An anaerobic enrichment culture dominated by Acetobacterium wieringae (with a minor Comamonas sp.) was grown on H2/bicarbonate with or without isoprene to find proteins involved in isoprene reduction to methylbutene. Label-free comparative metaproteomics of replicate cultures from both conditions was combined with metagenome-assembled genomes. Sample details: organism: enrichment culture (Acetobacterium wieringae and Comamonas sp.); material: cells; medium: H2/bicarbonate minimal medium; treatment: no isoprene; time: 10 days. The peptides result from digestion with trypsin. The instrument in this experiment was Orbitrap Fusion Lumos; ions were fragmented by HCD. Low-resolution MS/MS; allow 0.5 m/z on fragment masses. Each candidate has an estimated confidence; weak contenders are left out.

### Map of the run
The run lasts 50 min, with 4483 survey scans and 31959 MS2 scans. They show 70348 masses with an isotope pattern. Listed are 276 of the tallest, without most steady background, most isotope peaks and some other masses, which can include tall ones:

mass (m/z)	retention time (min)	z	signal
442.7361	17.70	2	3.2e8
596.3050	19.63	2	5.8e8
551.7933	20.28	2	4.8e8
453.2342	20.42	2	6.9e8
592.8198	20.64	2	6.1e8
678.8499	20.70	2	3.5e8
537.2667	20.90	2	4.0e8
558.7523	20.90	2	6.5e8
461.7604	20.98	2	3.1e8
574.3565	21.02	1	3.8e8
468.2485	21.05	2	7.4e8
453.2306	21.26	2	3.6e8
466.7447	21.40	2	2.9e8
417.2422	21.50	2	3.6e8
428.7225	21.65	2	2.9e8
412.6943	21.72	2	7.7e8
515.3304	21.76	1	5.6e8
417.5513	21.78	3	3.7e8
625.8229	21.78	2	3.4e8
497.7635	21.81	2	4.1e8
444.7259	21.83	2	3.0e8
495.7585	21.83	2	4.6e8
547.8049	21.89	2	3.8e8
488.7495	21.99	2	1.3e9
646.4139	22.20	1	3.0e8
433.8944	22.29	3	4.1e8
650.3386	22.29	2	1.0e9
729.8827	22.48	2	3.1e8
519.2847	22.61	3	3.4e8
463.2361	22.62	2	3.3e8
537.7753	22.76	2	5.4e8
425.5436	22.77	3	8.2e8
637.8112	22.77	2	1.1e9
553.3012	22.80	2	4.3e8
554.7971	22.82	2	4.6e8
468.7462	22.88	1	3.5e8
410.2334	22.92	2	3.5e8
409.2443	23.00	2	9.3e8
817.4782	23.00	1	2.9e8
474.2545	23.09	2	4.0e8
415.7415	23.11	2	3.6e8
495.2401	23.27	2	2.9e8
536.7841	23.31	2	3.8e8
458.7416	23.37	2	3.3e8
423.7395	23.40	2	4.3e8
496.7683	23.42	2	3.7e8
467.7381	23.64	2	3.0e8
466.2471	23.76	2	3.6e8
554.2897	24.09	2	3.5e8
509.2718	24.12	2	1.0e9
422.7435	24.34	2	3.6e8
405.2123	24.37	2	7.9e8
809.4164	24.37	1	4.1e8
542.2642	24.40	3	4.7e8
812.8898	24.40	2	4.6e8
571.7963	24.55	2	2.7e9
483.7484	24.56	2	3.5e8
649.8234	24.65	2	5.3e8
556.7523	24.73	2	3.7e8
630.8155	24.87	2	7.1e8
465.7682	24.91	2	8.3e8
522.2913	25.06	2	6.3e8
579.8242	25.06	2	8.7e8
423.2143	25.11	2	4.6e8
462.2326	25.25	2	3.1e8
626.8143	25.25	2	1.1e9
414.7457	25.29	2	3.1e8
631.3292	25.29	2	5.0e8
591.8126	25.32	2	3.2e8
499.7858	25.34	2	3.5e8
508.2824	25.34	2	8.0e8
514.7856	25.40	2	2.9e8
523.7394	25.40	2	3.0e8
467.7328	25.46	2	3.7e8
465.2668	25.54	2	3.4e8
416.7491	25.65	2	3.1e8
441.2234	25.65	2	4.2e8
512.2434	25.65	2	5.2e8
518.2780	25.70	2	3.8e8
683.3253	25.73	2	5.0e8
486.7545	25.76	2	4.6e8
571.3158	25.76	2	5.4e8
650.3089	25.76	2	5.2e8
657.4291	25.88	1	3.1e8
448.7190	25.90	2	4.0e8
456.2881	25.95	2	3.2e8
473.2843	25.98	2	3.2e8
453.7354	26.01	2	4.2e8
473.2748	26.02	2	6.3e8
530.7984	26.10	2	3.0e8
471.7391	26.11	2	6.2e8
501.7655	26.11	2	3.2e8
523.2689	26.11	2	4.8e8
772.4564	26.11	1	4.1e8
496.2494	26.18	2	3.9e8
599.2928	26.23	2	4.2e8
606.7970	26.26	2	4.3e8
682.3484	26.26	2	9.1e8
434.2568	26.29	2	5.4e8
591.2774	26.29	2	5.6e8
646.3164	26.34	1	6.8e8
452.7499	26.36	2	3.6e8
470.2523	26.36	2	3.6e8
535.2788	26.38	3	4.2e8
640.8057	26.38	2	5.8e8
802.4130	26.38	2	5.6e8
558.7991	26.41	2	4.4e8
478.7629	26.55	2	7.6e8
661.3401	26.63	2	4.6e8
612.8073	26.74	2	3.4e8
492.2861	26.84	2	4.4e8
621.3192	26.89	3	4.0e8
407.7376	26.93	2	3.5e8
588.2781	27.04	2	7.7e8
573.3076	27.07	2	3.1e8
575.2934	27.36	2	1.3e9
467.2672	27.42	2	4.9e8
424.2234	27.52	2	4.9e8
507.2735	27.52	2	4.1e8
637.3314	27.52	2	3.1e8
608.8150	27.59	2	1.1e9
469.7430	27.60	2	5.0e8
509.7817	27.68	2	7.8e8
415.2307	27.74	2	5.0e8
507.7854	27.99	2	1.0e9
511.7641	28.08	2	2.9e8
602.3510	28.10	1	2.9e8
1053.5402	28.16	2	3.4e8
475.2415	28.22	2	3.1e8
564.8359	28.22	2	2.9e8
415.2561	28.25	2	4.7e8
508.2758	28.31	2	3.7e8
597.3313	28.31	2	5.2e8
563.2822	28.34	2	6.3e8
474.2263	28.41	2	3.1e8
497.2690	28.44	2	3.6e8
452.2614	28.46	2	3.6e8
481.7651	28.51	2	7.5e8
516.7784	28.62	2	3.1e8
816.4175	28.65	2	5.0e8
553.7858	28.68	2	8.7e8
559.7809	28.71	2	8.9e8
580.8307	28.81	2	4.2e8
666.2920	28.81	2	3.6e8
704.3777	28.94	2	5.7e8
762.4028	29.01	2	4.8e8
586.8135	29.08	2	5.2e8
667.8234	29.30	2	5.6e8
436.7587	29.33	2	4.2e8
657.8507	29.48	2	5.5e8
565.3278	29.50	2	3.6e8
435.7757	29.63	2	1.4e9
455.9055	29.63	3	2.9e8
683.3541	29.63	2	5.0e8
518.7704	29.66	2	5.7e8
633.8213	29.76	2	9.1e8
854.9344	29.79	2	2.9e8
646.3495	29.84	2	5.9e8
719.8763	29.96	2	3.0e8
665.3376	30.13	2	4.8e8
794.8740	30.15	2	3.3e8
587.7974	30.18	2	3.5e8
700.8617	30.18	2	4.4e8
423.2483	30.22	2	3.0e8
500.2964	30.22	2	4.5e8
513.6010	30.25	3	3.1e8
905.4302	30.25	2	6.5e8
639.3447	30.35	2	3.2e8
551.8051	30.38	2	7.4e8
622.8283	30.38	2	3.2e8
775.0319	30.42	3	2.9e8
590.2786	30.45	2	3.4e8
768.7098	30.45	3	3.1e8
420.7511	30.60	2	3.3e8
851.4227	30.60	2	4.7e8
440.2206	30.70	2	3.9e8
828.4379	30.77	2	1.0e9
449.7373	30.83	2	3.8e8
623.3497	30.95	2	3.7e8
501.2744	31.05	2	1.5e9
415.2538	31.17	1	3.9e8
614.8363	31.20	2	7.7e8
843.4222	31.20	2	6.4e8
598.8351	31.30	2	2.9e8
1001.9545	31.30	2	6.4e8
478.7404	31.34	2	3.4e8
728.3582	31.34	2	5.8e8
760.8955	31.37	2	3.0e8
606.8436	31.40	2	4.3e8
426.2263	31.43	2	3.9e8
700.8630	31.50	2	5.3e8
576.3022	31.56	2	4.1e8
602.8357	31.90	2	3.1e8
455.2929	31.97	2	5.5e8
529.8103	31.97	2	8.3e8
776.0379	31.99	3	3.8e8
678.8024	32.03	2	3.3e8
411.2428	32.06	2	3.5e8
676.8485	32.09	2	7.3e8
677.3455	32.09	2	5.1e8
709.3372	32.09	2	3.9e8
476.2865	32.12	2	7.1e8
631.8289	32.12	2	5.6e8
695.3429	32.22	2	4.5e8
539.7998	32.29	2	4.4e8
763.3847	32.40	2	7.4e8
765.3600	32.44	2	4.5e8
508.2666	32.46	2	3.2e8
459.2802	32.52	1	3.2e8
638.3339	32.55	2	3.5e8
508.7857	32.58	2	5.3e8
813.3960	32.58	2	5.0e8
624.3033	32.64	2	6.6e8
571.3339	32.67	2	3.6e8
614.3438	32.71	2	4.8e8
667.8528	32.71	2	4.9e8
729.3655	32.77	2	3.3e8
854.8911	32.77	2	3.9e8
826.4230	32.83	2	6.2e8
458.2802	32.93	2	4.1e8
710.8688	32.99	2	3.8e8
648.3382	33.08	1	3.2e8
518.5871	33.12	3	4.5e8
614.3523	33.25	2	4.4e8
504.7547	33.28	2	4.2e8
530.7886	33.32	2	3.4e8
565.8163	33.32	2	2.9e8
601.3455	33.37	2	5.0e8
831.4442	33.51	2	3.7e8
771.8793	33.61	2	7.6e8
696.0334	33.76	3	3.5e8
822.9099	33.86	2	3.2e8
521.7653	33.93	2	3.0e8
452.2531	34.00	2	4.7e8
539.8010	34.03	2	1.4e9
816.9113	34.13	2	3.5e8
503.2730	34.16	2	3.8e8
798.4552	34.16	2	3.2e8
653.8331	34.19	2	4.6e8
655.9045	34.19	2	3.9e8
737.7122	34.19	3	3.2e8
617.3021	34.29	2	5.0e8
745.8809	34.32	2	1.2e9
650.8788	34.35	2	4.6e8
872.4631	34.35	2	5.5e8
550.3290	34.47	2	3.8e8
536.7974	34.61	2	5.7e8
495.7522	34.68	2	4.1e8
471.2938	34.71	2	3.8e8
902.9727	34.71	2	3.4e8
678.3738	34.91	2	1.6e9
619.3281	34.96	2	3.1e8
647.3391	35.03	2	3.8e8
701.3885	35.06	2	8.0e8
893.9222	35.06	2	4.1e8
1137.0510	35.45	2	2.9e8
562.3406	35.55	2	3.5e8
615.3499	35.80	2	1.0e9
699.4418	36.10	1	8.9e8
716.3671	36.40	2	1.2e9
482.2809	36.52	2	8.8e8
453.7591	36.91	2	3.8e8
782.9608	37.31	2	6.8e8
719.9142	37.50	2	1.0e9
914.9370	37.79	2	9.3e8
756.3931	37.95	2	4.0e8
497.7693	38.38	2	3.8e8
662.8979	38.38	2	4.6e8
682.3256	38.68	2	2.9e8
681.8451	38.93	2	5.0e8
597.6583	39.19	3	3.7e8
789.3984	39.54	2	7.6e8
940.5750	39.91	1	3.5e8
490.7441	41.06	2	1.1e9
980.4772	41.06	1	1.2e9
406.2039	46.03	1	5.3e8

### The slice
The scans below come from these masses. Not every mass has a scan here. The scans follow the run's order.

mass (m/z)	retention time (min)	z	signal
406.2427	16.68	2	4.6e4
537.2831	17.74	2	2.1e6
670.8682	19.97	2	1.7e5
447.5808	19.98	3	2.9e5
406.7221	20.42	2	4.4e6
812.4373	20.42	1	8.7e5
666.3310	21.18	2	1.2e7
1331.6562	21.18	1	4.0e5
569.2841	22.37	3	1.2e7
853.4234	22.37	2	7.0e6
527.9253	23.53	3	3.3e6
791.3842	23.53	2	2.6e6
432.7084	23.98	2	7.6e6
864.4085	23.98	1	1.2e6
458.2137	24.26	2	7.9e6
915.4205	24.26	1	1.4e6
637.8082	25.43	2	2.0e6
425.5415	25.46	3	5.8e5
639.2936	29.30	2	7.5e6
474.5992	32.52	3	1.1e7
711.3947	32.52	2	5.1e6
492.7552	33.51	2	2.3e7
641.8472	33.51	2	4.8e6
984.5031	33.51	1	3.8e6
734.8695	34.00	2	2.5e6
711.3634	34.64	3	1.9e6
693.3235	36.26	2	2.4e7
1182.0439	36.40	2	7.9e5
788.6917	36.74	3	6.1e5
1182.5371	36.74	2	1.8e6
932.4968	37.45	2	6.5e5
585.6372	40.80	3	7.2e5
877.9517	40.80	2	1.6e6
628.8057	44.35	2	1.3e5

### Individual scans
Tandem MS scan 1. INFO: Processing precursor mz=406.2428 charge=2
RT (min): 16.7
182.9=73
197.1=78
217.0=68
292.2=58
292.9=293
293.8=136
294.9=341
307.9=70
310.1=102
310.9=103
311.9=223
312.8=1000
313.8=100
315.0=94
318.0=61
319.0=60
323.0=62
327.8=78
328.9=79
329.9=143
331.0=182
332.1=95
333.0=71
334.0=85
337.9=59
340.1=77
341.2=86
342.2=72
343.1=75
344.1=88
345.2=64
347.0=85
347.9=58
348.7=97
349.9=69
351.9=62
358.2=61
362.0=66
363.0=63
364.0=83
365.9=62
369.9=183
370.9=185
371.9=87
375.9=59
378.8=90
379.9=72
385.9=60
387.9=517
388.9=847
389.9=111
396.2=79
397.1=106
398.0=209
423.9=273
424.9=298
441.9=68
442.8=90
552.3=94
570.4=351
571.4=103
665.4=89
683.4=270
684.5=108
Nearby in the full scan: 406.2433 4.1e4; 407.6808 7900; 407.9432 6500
Peak labels:
y6++	370.9
parent-H2O++	397.1
Possible sequences:
1. ALTHTLR: very low, 35%
2. AGLQAVPR: very low, 10%
The evidence is split between these peptides.

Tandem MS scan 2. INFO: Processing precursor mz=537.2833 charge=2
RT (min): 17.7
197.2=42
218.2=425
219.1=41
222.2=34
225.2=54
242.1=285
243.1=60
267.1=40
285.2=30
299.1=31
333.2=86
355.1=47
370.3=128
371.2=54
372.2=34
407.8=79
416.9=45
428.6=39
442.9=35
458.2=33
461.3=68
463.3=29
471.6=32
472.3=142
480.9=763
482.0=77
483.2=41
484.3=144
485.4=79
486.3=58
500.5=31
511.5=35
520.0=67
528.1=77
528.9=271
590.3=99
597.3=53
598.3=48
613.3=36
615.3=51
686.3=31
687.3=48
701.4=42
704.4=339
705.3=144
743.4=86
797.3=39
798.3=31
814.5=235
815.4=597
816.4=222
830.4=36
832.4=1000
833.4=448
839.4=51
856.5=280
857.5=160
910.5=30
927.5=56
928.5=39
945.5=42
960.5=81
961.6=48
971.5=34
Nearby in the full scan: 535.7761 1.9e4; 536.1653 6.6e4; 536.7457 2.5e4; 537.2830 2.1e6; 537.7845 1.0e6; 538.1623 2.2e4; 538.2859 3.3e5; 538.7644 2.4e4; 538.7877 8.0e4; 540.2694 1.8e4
Peak labels:
y2	218.2
b2-NH3	225.2
b2	242.1
y3	333.2
b3	370.3
y4	461.3
y8++	480.9
b4	484.3
y5	590.3
b5	613.3
y6-H2O	686.3
y6-NH3	687.3
y6	704.4
y6 M+1	705.3
y7-H2O	814.5
y7-NH3	815.4
y7-NH3 M+1	816.4
y7	832.4
y7 M+1	833.4
b7-NH3	839.4
b7	856.5
b7 M+1	857.5
b8-NH3	910.5
b8	927.5
b8 M+1	928.5
y8	960.5
y8 M+1	961.6
Possible sequences:
1. LKQNEQDAK: very high, 99%

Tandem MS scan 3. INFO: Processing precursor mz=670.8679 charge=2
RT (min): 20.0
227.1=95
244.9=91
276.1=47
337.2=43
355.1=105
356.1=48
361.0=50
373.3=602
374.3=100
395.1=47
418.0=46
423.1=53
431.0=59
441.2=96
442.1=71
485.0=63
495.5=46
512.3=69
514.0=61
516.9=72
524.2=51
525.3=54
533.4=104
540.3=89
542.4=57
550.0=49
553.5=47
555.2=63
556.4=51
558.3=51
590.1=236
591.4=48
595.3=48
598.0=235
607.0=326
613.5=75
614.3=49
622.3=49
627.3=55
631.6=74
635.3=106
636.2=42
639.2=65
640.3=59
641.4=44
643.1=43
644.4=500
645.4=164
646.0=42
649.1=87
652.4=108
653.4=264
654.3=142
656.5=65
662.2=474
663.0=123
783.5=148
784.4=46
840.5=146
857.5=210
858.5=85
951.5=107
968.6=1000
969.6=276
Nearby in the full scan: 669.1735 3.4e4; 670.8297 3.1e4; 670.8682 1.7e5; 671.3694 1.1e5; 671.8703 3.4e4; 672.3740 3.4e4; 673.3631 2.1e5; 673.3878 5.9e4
Peak labels:
y2	276.1
y3-H2O	355.1
y3	373.3
y3 M+1	374.3
b10++	533.4
b5 or y5-H2O	540.3
y5	558.3
b11++	598.0
parent-H2O++	662.2
b7	783.5
b8	840.5
b9-NH3	951.5
b9	968.6
b9 M+1	969.6
Possible sequences:
1. RAQALNEGKPEK: very high, 99%

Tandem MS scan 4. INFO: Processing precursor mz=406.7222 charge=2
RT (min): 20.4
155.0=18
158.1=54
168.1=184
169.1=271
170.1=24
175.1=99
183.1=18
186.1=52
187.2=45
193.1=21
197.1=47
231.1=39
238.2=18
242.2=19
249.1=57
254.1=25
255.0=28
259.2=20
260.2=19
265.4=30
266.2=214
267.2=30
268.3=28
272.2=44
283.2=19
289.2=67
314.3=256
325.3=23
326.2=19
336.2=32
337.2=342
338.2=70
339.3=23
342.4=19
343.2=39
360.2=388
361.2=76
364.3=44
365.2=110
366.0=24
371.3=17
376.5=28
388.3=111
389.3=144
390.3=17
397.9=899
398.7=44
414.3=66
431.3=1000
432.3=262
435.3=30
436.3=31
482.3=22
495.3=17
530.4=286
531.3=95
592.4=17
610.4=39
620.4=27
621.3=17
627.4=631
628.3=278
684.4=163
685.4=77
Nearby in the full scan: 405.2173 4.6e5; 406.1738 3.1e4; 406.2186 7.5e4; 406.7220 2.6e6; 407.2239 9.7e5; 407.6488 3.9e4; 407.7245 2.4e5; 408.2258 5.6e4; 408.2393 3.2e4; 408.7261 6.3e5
Peak labels:
b2-H2O	168.1
b2-NH3	169.1
y1	175.1
b2	186.1
b3-NH3	266.2
y2-NH3	272.2
y2	289.2
y6++	314.3
y3	360.2
y3 M+1	361.2
b4-H2O	364.3
b4-NH3	365.2
b4-NH3 M+1	366.0
parent-H2O++	397.9
y4-NH3	414.3
y4	431.3
y4 M+1	432.3
b5-H2O	435.3
b5-NH3	436.3
y5	530.4
y5 M+1	531.3
b7-H2O	620.4
y6	627.4
y6 M+1	628.3
y7	684.4
y7 M+1	685.4
Possible sequences:
1. QGPVAANR: very high, 99%

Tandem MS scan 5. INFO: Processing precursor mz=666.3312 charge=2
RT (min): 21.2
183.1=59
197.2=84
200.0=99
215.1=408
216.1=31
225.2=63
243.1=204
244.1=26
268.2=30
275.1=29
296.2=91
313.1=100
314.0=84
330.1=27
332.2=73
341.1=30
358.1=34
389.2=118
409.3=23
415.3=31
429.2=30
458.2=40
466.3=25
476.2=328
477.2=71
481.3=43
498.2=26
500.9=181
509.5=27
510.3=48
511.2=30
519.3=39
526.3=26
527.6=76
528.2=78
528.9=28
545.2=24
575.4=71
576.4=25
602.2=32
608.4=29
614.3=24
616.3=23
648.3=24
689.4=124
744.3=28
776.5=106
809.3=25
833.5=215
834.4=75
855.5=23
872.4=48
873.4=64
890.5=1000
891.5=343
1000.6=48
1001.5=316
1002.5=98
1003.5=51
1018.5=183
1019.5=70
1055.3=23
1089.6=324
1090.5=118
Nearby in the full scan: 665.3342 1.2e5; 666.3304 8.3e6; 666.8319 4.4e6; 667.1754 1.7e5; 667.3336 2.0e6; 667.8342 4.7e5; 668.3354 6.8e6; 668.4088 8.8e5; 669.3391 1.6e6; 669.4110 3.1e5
Peak labels:
a2	215.1
b2-H2O	225.2
b2	243.1
y2	275.1
b3-H2O	296.2
y3	332.2
y4	389.2
y5-H2O	458.2
y5	476.2
y5 M+1	477.2
b5-H2O	481.3
y11-H2O++	500.9
a6	528.2
y6	575.4
y6 M+1	576.4
y7	689.4
y8	776.5
y9	833.5
y9 M+1	834.4
y10-H2O	872.4
y10-NH3	873.4
y10	890.5
y10 M+1	891.5
y11-NH3	1001.5
y11-NH3 M+1	1002.5
y11	1018.5
y11 M+1	1019.5
y12	1089.6
y12 M+1	1090.5
Possible sequences:
1. EIAQGGSNVSGGQK: very high, 99%

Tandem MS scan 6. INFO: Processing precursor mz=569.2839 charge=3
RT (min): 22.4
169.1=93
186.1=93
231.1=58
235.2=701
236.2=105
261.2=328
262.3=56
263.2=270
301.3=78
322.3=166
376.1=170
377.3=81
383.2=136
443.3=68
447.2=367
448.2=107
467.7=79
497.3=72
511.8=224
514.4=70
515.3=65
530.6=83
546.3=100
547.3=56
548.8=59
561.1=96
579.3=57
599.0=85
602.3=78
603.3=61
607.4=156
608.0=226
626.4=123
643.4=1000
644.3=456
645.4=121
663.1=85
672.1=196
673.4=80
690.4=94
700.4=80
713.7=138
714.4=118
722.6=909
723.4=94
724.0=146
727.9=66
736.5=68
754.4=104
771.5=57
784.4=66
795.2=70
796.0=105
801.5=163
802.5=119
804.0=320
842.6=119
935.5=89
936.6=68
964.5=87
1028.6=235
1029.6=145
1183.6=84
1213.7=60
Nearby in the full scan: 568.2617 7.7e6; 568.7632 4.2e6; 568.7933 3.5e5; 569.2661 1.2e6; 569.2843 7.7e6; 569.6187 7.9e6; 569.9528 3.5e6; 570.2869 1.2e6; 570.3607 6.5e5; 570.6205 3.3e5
Peak labels:
a2	235.2
y2	261.2
b2	263.2
y6++	322.3
y3	376.1
y4	447.2
y4 M+1	448.2
y5	546.3
y12++	607.4
y6-NH3	626.4
y6	643.4
y6 M+1	644.3
y13-H2O++	663.1
y13++	672.1
b14-H2O++	714.4
y14++	722.6
y7-NH3	754.4
y15++	804.0
y8	842.6
b9	935.5
b9 M+1	936.6
y10	1028.6
y10 M+1	1029.6
y12	1213.7
Possible sequences:
1. VYTEGKGEAQPVADNK: very high, 99%

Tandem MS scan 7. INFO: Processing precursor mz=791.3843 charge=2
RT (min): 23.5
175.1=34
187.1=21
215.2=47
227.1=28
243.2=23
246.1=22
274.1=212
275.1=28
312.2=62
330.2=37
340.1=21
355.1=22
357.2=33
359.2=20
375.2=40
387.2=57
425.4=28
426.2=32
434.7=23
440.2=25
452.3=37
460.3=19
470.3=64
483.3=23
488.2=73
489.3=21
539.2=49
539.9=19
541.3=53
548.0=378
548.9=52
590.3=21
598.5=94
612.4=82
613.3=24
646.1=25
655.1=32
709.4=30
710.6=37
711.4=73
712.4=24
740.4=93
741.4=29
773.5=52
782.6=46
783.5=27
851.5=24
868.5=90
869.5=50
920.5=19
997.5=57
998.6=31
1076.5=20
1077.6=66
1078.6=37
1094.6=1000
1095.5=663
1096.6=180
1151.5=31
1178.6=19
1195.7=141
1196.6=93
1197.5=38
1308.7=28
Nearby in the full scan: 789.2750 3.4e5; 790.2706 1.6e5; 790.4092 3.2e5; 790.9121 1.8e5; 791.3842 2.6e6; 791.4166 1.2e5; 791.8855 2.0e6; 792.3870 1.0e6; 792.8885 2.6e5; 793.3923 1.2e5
Peak labels:
y1	175.1
a3	246.1
b3	274.1
y2	312.2
a4	359.2
b4	387.2
y7++	434.7
y3	440.2
a5	460.3
b5-H2O	470.3
b5	488.2
b5 M+1	489.3
y4	541.3
y9++	548.0
y10++	598.5
y5	612.4
y5 M+1	613.3
y11++	655.1
y6	740.4
y6 M+1	741.4
parent-H2O++	782.6
y7-NH3	851.5
y7	868.5
y7 M+1	869.5
y8	997.5
y8 M+1	998.6
y9-H2O	1076.5
y9-NH3	1077.6
y9-NH3 M+1	1078.6
y9	1094.6
y9 M+1	1095.5
y10-NH3	1178.6
y10	1195.7
y10 M+1	1196.6
y11	1308.7
Possible sequences:
1. SGELTPEQQATQHR: very high, 99%

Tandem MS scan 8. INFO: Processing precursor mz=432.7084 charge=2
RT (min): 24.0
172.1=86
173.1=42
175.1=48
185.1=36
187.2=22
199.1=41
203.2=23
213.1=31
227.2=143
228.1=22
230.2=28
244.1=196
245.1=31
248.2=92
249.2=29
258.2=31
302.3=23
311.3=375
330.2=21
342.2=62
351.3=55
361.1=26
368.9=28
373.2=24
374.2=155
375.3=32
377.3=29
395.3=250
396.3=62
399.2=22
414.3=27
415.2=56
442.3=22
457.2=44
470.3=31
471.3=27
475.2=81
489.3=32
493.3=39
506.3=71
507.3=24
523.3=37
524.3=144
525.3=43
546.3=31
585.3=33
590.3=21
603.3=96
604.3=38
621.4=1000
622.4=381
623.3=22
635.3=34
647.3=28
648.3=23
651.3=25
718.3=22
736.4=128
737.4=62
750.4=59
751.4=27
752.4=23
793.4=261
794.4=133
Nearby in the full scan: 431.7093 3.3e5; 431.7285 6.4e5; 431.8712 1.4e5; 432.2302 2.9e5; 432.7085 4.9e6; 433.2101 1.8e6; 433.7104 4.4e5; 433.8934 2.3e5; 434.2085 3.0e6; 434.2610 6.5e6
Peak labels:
b3-NH3	227.2
y2-H2O	230.2
b3	244.1
y2	248.2
y5++	311.3
y3	395.3
y3 M+1	396.3
a5	442.3
b5	470.3
y4-H2O	506.3
y4	524.3
y4 M+1	525.3
y5-H2O	603.3
y5	621.4
y5 M+1	622.4
b7	718.3
y6	736.4
y6 M+1	737.4
y7	793.4
y7 M+1	794.4
Possible sequences:
1. AGDPEFTK: very high, 99%

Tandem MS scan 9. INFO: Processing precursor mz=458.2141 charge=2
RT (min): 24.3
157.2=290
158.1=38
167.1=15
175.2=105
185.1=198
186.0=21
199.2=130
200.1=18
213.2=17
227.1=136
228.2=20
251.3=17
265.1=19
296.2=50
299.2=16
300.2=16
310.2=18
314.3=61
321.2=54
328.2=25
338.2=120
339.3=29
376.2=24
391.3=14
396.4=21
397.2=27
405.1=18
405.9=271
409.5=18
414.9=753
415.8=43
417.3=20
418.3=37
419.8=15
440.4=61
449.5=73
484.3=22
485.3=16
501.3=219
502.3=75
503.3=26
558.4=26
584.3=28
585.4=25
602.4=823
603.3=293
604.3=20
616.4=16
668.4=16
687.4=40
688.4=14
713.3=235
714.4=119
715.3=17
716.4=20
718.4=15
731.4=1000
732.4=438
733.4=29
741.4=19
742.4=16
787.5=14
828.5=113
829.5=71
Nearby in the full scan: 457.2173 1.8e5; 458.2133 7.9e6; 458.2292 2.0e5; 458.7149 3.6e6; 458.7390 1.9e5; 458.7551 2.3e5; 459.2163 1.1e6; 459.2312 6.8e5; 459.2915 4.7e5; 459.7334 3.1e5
Peak labels:
a2 or y1-H2O	157.2
y1	175.2
b2	185.1
b3-H2O	296.2
b3	314.3
y2-NH3	321.2
y2	338.2
b4-H2O	397.2
y6-H2O++	405.9
y6++	414.9
y3-NH3	484.3
y3	501.3
y3 M+1	502.3
y4-H2O	584.3
y4	602.4
y4 M+1	603.3
y5-H2O or a6	713.3
y5	731.4
y5 M+1	732.4
y6	828.5
y6 M+1	829.5
Possible sequences:
1. SPETYYR: very high, 99%

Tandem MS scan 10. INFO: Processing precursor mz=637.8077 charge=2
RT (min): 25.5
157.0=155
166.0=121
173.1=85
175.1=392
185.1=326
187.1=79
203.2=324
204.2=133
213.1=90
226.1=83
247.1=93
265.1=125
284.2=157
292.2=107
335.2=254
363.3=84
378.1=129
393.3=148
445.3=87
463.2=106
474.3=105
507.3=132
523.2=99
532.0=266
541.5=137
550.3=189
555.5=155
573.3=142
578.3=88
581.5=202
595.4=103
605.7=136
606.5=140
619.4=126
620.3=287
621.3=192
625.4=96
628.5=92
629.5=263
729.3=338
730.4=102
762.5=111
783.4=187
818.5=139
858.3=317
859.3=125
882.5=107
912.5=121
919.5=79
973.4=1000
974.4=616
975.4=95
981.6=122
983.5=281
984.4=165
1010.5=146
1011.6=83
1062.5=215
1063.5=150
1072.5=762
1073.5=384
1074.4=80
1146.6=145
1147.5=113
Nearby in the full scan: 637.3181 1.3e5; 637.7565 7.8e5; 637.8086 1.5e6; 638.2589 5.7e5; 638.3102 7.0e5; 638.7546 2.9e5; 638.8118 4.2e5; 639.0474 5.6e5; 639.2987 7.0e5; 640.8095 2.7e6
Peak labels:
y1	166.0
y2-H2O	247.1
y2	265.1
b2	292.2
a3	335.2
b3	363.3
y3	393.3
b4-H2O	474.3
y4	507.3
y6	783.4
b7	882.5
y7	912.5
y8	983.5
y8 M+1	984.4
b8	1010.5
b8 M+1	1011.6
y9	1146.6
y9 M+1	1147.5
Possible sequences:
1. KYAEFENKVM(+15.99): very high, 99%

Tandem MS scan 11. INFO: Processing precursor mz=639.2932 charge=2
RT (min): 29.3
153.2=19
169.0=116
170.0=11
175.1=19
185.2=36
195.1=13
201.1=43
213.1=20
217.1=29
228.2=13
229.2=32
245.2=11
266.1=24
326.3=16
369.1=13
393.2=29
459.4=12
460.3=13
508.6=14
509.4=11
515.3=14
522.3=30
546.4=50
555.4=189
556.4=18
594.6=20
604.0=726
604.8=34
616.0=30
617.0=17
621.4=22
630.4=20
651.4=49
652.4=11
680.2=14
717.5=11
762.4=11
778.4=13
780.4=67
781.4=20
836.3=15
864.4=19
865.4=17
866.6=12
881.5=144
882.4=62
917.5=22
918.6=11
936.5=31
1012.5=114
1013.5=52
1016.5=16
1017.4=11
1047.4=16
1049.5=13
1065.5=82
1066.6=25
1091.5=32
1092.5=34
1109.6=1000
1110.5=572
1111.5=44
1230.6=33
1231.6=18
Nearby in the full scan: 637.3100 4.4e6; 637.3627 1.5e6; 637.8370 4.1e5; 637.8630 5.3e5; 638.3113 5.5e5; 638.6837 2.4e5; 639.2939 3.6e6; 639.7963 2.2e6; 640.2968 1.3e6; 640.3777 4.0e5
Peak labels:
b2	169.0
y1	175.1
y2-NH3	229.2
b3	266.1
y3	393.2
y4	522.3
y9-H2O++	546.4
y9++	555.4
y10++	604.0
parent-H2O++	630.4
y5	651.4
y5 M+1	652.4
y6	780.4
y6 M+1	781.4
y7	881.5
y7 M+1	882.4
y8	1012.5
y8 M+1	1013.5
y9-H2O	1091.5
y9-NH3	1092.5
y9	1109.6
y9 M+1	1110.5
Possible sequences:
1. APPMTEEEFAR: very high, 99%

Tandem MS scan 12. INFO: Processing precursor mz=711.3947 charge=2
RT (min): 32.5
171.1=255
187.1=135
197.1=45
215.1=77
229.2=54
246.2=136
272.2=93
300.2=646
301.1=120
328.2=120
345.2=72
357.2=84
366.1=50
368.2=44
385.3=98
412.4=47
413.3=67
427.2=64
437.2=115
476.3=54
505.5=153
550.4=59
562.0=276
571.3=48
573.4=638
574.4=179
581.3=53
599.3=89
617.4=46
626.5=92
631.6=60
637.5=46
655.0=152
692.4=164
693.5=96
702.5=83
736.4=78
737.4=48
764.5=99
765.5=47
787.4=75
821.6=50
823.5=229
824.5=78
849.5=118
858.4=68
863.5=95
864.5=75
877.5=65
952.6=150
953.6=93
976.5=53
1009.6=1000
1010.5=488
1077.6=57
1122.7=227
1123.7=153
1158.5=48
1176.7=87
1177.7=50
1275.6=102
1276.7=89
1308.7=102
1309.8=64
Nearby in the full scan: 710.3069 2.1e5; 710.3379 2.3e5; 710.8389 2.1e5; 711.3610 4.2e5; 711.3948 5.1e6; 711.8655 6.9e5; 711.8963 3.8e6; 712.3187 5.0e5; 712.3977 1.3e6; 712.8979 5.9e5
Peak labels:
b2	171.1
y2-NH3	229.2
y2	246.2
a3	272.2
b3	300.2
y3-NH3	328.2
y3	345.2
a4	385.3
y7++	412.4
b4	413.3
y4	476.3
y9++	505.5
y10++	562.0
a6	571.3
y5	573.4
y5 M+1	574.4
b6-H2O	581.3
b6	599.3
y11-H2O++	617.4
y11++	626.5
y12++	655.0
y6-H2O	692.4
y6-H2O M+1	693.5
parent-H2O++	702.5
y7	823.5
y7 M+1	824.5
b8	849.5
y8	952.6
y8 M+1	953.6
y9	1009.6
y9 M+1	1010.5
b10	1077.6
y10	1122.7
y10 M+1	1123.7
b11-H2O	1158.5
b11	1176.7
b11 M+1	1177.7
b12	1275.6
b12 M+1	1276.7
y12	1308.7
y12 M+1	1309.8
Possible sequences:
1. LGEIGEIHPMVVK: very high, 99%

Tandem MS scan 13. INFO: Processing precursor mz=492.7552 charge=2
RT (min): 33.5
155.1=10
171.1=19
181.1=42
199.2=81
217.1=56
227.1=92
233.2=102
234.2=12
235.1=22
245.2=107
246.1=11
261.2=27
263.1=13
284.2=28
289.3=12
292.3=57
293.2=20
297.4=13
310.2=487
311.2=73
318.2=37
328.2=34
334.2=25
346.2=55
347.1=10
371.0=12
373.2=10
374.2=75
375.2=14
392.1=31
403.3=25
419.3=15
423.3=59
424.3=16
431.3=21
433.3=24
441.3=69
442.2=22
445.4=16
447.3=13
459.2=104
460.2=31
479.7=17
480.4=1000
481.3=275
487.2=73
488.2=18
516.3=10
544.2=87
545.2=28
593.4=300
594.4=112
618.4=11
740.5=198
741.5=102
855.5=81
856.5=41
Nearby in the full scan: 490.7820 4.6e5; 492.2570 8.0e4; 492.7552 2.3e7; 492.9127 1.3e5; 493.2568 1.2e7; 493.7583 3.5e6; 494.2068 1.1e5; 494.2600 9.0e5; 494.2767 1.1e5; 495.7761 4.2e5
Peak labels:
a2	217.1
b2-H2O	227.1
b2	245.2
y2-H2O	292.3
y2	310.2
b3-H2O	374.2
b3-H2O M+1	375.2
b3	392.1
y3	423.3
y3 M+1	424.3
y4	480.4
y4 M+1	481.3
b4-H2O	487.2
b4-H2O M+1	488.2
b5-H2O	544.2
b5-H2O M+1	545.2
y5	593.4
y5 M+1	594.4
y6	740.5
y6 M+1	741.5
y7	855.5
y7 M+1	856.5
Possible sequences:
1. EDFIGIYK: very high, 99%

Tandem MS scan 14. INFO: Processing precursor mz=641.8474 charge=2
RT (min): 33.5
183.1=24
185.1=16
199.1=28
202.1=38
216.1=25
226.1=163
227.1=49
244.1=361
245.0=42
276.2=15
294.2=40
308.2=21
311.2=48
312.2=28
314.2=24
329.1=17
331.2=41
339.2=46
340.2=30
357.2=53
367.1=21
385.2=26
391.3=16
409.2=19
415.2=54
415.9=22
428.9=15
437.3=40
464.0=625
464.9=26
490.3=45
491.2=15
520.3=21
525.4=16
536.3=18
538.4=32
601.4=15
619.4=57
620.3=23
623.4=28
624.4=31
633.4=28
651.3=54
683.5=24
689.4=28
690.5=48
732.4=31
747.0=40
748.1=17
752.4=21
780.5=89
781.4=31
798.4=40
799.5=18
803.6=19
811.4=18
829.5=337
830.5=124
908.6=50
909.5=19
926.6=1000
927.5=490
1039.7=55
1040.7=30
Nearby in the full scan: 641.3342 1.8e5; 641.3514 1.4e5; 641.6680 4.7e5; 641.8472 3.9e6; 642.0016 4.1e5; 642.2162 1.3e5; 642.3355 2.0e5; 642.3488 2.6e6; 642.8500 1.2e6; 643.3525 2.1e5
Peak labels:
a2	216.1
b2-H2O	226.1
b2	244.1
y2	276.2
b3-H2O	339.2
b3	357.2
y7++	415.2
b4-NH3	437.3
y8++	464.0
y4	490.3
y4 M+1	491.2
y5-H2O	601.4
y5	619.4
y5 M+1	620.3
y6	732.4
y7	829.5
y7 M+1	830.5
y8-H2O	908.6
y8	926.6
y8 M+1	927.5
y9	1039.7
y9 M+1	1040.7
Possible sequences:
1. ENLPPIETLEK: very high, 99%

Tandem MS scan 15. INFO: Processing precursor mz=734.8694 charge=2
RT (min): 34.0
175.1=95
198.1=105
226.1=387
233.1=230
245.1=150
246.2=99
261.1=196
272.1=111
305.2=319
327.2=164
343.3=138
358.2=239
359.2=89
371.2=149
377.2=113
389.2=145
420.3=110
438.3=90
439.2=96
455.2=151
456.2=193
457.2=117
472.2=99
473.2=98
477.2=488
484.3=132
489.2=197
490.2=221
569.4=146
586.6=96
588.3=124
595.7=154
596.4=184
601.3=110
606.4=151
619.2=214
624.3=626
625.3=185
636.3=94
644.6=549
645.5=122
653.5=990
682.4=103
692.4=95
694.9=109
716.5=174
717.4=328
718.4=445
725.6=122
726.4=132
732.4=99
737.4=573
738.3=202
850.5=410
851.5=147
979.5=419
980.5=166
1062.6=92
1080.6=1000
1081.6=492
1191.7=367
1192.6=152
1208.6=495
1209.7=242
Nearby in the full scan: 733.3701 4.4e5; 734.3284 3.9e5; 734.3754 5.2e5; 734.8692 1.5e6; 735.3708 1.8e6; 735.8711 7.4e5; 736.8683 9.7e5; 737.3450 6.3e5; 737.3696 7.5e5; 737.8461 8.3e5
Peak labels:
a2	233.1
b2	261.1
y3	305.2
b3-H2O	371.2
b3	389.2
y4	420.3
b4-H2O	472.2
y5	477.2
b4	490.2
b5-H2O	601.3
y6-H2O	606.4
b5	619.2
y6	624.3
y6 M+1	625.3
y12++	653.5
b6	732.4
y7	737.4
y7 M+1	738.3
y8	850.5
y8 M+1	851.5
y9	979.5
y9 M+1	980.5
y10	1080.6
y10 M+1	1081.6
y11-NH3	1191.7
y11-NH3 M+1	1192.6
y11	1208.6
y11 M+1	1209.7
Possible sequences:
1. YPQTEIIFGDGTK: very high, 99%

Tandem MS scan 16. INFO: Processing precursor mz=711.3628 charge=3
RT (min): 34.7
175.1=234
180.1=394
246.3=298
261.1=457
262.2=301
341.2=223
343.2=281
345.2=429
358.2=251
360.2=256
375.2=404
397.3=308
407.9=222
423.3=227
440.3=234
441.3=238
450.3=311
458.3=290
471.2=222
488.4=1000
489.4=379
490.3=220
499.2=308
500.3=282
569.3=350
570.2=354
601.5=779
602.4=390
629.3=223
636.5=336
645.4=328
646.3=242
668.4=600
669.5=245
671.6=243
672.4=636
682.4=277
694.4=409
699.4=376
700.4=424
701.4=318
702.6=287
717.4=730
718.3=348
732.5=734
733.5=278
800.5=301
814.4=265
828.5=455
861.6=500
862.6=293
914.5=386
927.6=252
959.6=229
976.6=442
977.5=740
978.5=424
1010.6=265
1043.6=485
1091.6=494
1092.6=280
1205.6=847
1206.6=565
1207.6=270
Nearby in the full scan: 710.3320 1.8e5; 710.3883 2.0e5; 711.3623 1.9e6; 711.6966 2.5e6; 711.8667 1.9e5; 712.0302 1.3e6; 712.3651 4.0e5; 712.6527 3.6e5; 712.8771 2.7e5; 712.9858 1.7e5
Peak labels:
y1	175.1
b2	261.1
y2	262.2
b3	360.2
y3	375.2
b4-NH3 or y4-NH3	471.2
y4 or b4	488.4
y5	601.5
y5 M+1	602.4
b11++	636.5
b6-NH3	682.4
b6	699.4
y12++	717.4
y6	732.5
y6 M+1	733.5
b7	828.5
y7	861.6
y7 M+1	862.6
y8-NH3	959.6
y8	976.6
y9	1091.6
y9 M+1	1092.6
y10	1205.6
y10 M+1	1206.6
Possible sequences:
1. IM(+15.99)VKPNEVNDDEMILLSR: very high, 99%

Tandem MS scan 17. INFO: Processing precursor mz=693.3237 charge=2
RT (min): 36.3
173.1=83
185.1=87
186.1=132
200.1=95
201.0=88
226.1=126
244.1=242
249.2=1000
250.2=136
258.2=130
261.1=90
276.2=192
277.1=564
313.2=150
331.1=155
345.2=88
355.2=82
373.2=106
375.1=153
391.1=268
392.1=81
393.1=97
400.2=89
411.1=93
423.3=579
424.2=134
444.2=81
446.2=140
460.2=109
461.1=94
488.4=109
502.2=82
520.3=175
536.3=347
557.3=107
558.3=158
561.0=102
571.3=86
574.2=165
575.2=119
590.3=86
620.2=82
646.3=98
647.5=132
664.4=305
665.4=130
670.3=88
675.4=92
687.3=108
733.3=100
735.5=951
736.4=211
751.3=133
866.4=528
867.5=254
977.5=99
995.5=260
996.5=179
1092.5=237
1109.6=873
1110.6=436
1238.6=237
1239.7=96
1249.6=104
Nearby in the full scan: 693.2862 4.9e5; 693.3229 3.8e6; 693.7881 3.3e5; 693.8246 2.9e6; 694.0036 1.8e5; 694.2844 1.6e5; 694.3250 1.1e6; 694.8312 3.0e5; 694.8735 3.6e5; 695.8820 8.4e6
Peak labels:
a2	249.2
y2-H2O	258.2
y2	276.2
b2	277.1
b3-H2O	373.2
b3	391.1
b3 M+1	392.1
y3	423.3
y3 M+1	424.2
b4-H2O	502.2
b4	520.3
y4	536.3
y5	664.4
y5 M+1	665.4
y6	735.5
y6 M+1	736.4
y7	866.4
y7 M+1	867.5
y8-H2O	977.5
y8	995.5
y8 M+1	996.5
b9-H2O or y9-NH3	1092.5
y9	1109.6
y10	1238.6
y10 M+1	1239.7
Possible sequences:
1. FENEMAQIFEK: very high, 99%

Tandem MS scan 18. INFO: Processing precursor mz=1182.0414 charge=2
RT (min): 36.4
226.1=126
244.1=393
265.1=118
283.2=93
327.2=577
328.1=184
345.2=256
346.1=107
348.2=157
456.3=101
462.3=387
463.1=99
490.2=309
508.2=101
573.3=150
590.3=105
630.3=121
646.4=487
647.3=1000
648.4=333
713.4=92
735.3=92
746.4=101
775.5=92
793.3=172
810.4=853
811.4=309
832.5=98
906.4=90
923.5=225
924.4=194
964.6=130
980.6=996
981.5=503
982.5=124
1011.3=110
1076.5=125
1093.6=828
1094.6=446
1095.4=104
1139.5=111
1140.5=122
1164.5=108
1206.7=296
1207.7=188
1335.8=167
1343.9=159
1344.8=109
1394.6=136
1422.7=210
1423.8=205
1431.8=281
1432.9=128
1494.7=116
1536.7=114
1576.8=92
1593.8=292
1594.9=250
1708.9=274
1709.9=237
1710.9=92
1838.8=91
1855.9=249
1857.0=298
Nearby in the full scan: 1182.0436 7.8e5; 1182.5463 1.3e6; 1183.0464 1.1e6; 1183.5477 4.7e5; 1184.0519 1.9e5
Peak labels:
b2-H2O	226.1
b2	244.1
b3-H2O	327.2
b3	345.2
y4	348.2
y5	462.3
y5 M+1	463.1
b4-H2O	490.2
b4	508.2
y6-NH3	573.3
y6	590.3
y7-NH3	630.3
y7	647.3
y7 M+1	648.4
y8-NH3	793.3
y8	810.4
y8 M+1	811.4
y9-NH3	906.4
y9	923.5
y10	980.6
y10 M+1	981.5
b9-NH3	1011.3
y11-NH3	1076.5
y11	1093.6
y11 M+1	1094.6
b10-H2O	1139.5
b10-NH3	1140.5
y12	1206.7
y12 M+1	1207.7
y13	1335.8
y14	1422.7
y14 M+1	1423.8
y15 or b14-NH3	1536.7
y16-NH3	1576.8
y16	1593.8
y16 M+1	1594.9
y17	1708.9
y17 M+1	1709.9
y18-NH3	1838.8
y18	1855.9
y18 M+1	1857.0
Possible sequences:
1. NETYFDGNSEILGLYGQNGSGK: very high, 99%

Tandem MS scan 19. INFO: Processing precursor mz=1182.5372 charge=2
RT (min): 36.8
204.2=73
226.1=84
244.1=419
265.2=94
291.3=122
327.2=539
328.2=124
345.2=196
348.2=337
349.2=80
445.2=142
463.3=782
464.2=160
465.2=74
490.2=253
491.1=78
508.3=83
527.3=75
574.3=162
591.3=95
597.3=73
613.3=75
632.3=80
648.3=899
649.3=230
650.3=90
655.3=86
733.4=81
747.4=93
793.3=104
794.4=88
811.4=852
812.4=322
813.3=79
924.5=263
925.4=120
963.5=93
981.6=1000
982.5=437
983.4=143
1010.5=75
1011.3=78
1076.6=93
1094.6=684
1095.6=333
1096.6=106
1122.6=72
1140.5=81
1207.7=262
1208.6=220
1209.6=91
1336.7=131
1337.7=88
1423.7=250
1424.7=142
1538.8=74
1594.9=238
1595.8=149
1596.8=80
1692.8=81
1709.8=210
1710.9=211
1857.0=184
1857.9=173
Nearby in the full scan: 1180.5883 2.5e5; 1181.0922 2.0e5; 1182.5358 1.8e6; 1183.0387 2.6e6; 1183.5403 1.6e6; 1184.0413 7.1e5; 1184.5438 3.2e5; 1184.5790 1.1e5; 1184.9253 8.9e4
Relative to scan 18, this peptide measures about 0.99 Da heavier. Shared peaks include scan 18's b2, b3, b4 and y4.
Peak labels:
y2	204.2
b2-H2O	226.1
b2	244.1
y3	291.3
b3-H2O	327.2
b3	345.2
y4	348.2
y5-H2O	445.2
y5	463.3
y5 M+1	464.2
b4-H2O	490.2
b4	508.3
y6-NH3	574.3
y6	591.3
y7	648.3
y7 M+1	649.3
b5	655.3
y8-H2O	793.3
y8	811.4
y8 M+1	812.4
y9	924.5
y9 M+1	925.4
y10-H2O	963.5
y10	981.6
y10 M+1	982.5
b9-H2O	1010.5
b9-NH3	1011.3
y11-H2O	1076.6
y11	1094.6
y11 M+1	1095.6
b10-NH3	1140.5
y12	1207.7
y12 M+1	1208.6
y13	1336.7
y13 M+1	1337.7
y14	1423.7
y14 M+1	1424.7
y16	1594.9
y16 M+1	1595.8
y17-NH3	1692.8
y17	1709.8
y17 M+1	1710.9
y18	1857.0
y18 M+1	1857.9
Possible sequences:
1. NETYFDGNSEILGLYGQN(+0.98)GSGK: very high, 98%

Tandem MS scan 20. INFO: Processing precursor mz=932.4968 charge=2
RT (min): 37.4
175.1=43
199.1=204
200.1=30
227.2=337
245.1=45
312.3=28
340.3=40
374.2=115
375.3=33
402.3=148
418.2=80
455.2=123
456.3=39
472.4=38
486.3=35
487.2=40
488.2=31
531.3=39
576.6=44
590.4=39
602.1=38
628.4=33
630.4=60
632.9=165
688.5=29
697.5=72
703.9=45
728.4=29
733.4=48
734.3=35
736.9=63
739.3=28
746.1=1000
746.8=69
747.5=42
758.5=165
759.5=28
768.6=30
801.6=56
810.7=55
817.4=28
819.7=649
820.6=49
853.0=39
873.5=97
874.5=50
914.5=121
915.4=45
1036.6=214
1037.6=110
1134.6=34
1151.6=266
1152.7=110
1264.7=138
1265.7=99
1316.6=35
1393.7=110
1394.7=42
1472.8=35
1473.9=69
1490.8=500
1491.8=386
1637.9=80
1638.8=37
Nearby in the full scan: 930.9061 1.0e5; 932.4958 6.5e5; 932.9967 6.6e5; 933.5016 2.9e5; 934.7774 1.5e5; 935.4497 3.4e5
Peak labels:
y1	175.1
a2	199.1
b2	227.2
b3	374.2
b3 M+1	375.3
y3	402.3
y4	531.3
y9++	576.6
y5	630.4
y10++	632.9
y11++	697.5
y12-H2O++	736.9
y12++	746.1
y6	758.5
y6 M+1	759.5
y13++	819.7
y7	873.5
y7 M+1	874.5
y8	1036.6
y8 M+1	1037.6
y9-NH3	1134.6
y9	1151.6
y9 M+1	1152.7
y10	1264.7
y10 M+1	1265.7
y11	1393.7
y11 M+1	1394.7
y12-H2O	1472.8
y12	1490.8
y12 M+1	1491.8
y13	1637.9
y13 M+1	1638.8
Possible sequences:
1. LIFPEIDYDKVEQVR: very high, 99%

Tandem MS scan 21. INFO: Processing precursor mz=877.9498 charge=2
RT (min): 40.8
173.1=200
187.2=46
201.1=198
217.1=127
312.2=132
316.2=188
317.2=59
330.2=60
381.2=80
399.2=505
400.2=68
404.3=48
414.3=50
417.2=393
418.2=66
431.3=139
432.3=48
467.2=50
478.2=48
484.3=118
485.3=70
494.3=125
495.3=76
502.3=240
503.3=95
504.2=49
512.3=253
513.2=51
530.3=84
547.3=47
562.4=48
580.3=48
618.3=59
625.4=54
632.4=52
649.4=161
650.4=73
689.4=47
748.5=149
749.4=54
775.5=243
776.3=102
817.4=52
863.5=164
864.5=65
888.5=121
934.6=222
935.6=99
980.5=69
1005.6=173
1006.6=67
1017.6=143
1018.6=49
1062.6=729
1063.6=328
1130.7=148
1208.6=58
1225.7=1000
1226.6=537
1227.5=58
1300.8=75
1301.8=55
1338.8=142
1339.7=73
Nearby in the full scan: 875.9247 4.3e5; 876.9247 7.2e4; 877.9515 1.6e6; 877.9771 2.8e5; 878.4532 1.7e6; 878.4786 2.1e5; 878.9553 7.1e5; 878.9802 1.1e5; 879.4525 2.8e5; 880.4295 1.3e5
Peak labels:
a2	173.1
b2	201.1
b3	316.2
y3	317.2
b4-H2O	399.2
y4-NH3	414.3
b4	417.2
b4 M+1	418.2
y4	431.3
y5-H2O	484.3
y10-H2O++	494.3
y5	502.3
y5 M+1	503.3
b5-H2O	512.3
b5	530.3
y6-NH3	632.4
y6	649.4
y6 M+1	650.4
y7	748.5
y7 M+1	749.4
y8	863.5
y9	934.6
y9 M+1	935.6
y10	1005.6
y10 M+1	1006.6
y11	1062.6
y11 M+1	1063.6
y12-NH3	1208.6
y12	1225.7
y12 M+1	1226.6
y13	1338.8
y13 M+1	1339.7
Possible sequences:
1. SLDTIYGAADVFANAVK: very high, 99%

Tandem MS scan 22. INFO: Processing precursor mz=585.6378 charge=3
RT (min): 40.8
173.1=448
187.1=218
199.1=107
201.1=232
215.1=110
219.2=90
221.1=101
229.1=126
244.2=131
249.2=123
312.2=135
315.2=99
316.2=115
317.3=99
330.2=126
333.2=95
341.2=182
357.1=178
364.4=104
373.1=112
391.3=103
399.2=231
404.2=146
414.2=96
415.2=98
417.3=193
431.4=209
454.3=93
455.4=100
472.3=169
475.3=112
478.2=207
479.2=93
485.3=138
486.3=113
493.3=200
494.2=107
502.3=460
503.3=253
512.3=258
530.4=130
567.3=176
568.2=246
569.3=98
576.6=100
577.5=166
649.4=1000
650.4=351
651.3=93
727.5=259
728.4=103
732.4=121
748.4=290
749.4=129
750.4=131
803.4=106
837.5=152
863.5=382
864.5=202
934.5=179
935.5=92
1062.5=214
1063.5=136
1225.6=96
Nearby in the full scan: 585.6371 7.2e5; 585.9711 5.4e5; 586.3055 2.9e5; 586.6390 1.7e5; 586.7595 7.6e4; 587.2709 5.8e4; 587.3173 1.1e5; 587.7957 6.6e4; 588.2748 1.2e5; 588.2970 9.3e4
Same neutral mass as scan 21, in a different charge state and at about the same time. Shared peaks include scan 21's y4, y5, y6, y7, y8, y9, y11 and y12.
Peak labels:
a2	173.1
b2	201.1
b3	316.2
y3	317.3
b4-H2O	399.2
b4	417.3
y4	431.4
y5-NH3	485.3
y5	502.3
b5-H2O	512.3
b5	530.4
y6	649.4
y6 M+1	650.4
b7-H2O	732.4
y7	748.4
y7 M+1	749.4
b7	750.4
b8-H2O	803.4
y8	863.5
y8 M+1	864.5
y9	934.5
y9 M+1	935.5
y11	1062.5
y11 M+1	1063.5
y12	1225.6
Possible sequences:
1. SLDTIYGAADVFANAVK: very high, 99%

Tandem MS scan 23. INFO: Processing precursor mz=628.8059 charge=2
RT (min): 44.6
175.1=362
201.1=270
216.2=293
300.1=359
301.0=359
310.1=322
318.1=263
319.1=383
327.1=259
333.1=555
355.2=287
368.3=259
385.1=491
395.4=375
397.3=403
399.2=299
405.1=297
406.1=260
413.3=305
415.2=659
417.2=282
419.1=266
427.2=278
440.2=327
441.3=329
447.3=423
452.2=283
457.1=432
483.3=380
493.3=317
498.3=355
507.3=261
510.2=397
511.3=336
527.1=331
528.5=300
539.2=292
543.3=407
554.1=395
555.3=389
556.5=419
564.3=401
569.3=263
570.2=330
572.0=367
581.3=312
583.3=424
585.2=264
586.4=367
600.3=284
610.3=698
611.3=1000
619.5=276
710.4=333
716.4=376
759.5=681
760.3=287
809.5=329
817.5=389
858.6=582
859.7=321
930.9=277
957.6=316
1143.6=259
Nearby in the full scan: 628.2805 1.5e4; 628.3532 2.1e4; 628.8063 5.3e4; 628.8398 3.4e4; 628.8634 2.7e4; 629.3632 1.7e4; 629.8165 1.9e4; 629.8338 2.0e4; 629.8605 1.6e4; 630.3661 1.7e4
Peak labels: no assignments
Possible sequences: unidentified

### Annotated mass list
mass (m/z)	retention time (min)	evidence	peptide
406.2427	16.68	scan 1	ALTHTLR (only a guess)
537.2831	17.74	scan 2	LKQNEQDAK
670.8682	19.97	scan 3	RAQALNEGKPEK
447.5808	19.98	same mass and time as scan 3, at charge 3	RAQALNEGKPEK
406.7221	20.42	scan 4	QGPVAANR
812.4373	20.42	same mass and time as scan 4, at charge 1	QGPVAANR
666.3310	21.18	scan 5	EIAQGGSNVSGGQK
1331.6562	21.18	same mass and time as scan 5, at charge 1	EIAQGGSNVSGGQK
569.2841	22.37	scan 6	VYTEGKGEAQPVADNK
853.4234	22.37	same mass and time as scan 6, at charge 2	VYTEGKGEAQPVADNK
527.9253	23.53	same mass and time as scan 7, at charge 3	SGELTPEQQATQHR
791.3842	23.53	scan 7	SGELTPEQQATQHR
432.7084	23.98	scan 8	AGDPEFTK
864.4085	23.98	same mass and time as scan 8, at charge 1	AGDPEFTK
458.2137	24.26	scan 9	SPETYYR
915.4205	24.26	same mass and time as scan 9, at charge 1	SPETYYR
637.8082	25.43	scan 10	KYAEFENKVM(+15.99)
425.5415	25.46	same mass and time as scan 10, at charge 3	KYAEFENKVM(+15.99)
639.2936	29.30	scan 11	APPMTEEEFAR
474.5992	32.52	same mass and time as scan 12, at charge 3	LGEIGEIHPMVVK
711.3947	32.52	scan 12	LGEIGEIHPMVVK
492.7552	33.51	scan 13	EDFIGIYK
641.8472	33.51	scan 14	ENLPPIETLEK
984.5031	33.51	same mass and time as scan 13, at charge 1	EDFIGIYK
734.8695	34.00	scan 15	YPQTEIIFGDGTK
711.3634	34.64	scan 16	IM(+15.99)VKPNEVNDDEMILLSR
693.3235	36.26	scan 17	FENEMAQIFEK
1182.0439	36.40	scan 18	NETYFDGNSEILGLYGQNGSGK
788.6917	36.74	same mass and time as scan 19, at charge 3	NETYFDGNSEILGLYGQN(+0.98)GSGK
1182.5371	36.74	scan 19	NETYFDGNSEILGLYGQN(+0.98)GSGK
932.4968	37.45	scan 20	LIFPEIDYDKVEQVR
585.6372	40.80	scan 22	SLDTIYGAADVFANAVK
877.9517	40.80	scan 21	SLDTIYGAADVFANAVK
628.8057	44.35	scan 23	unknown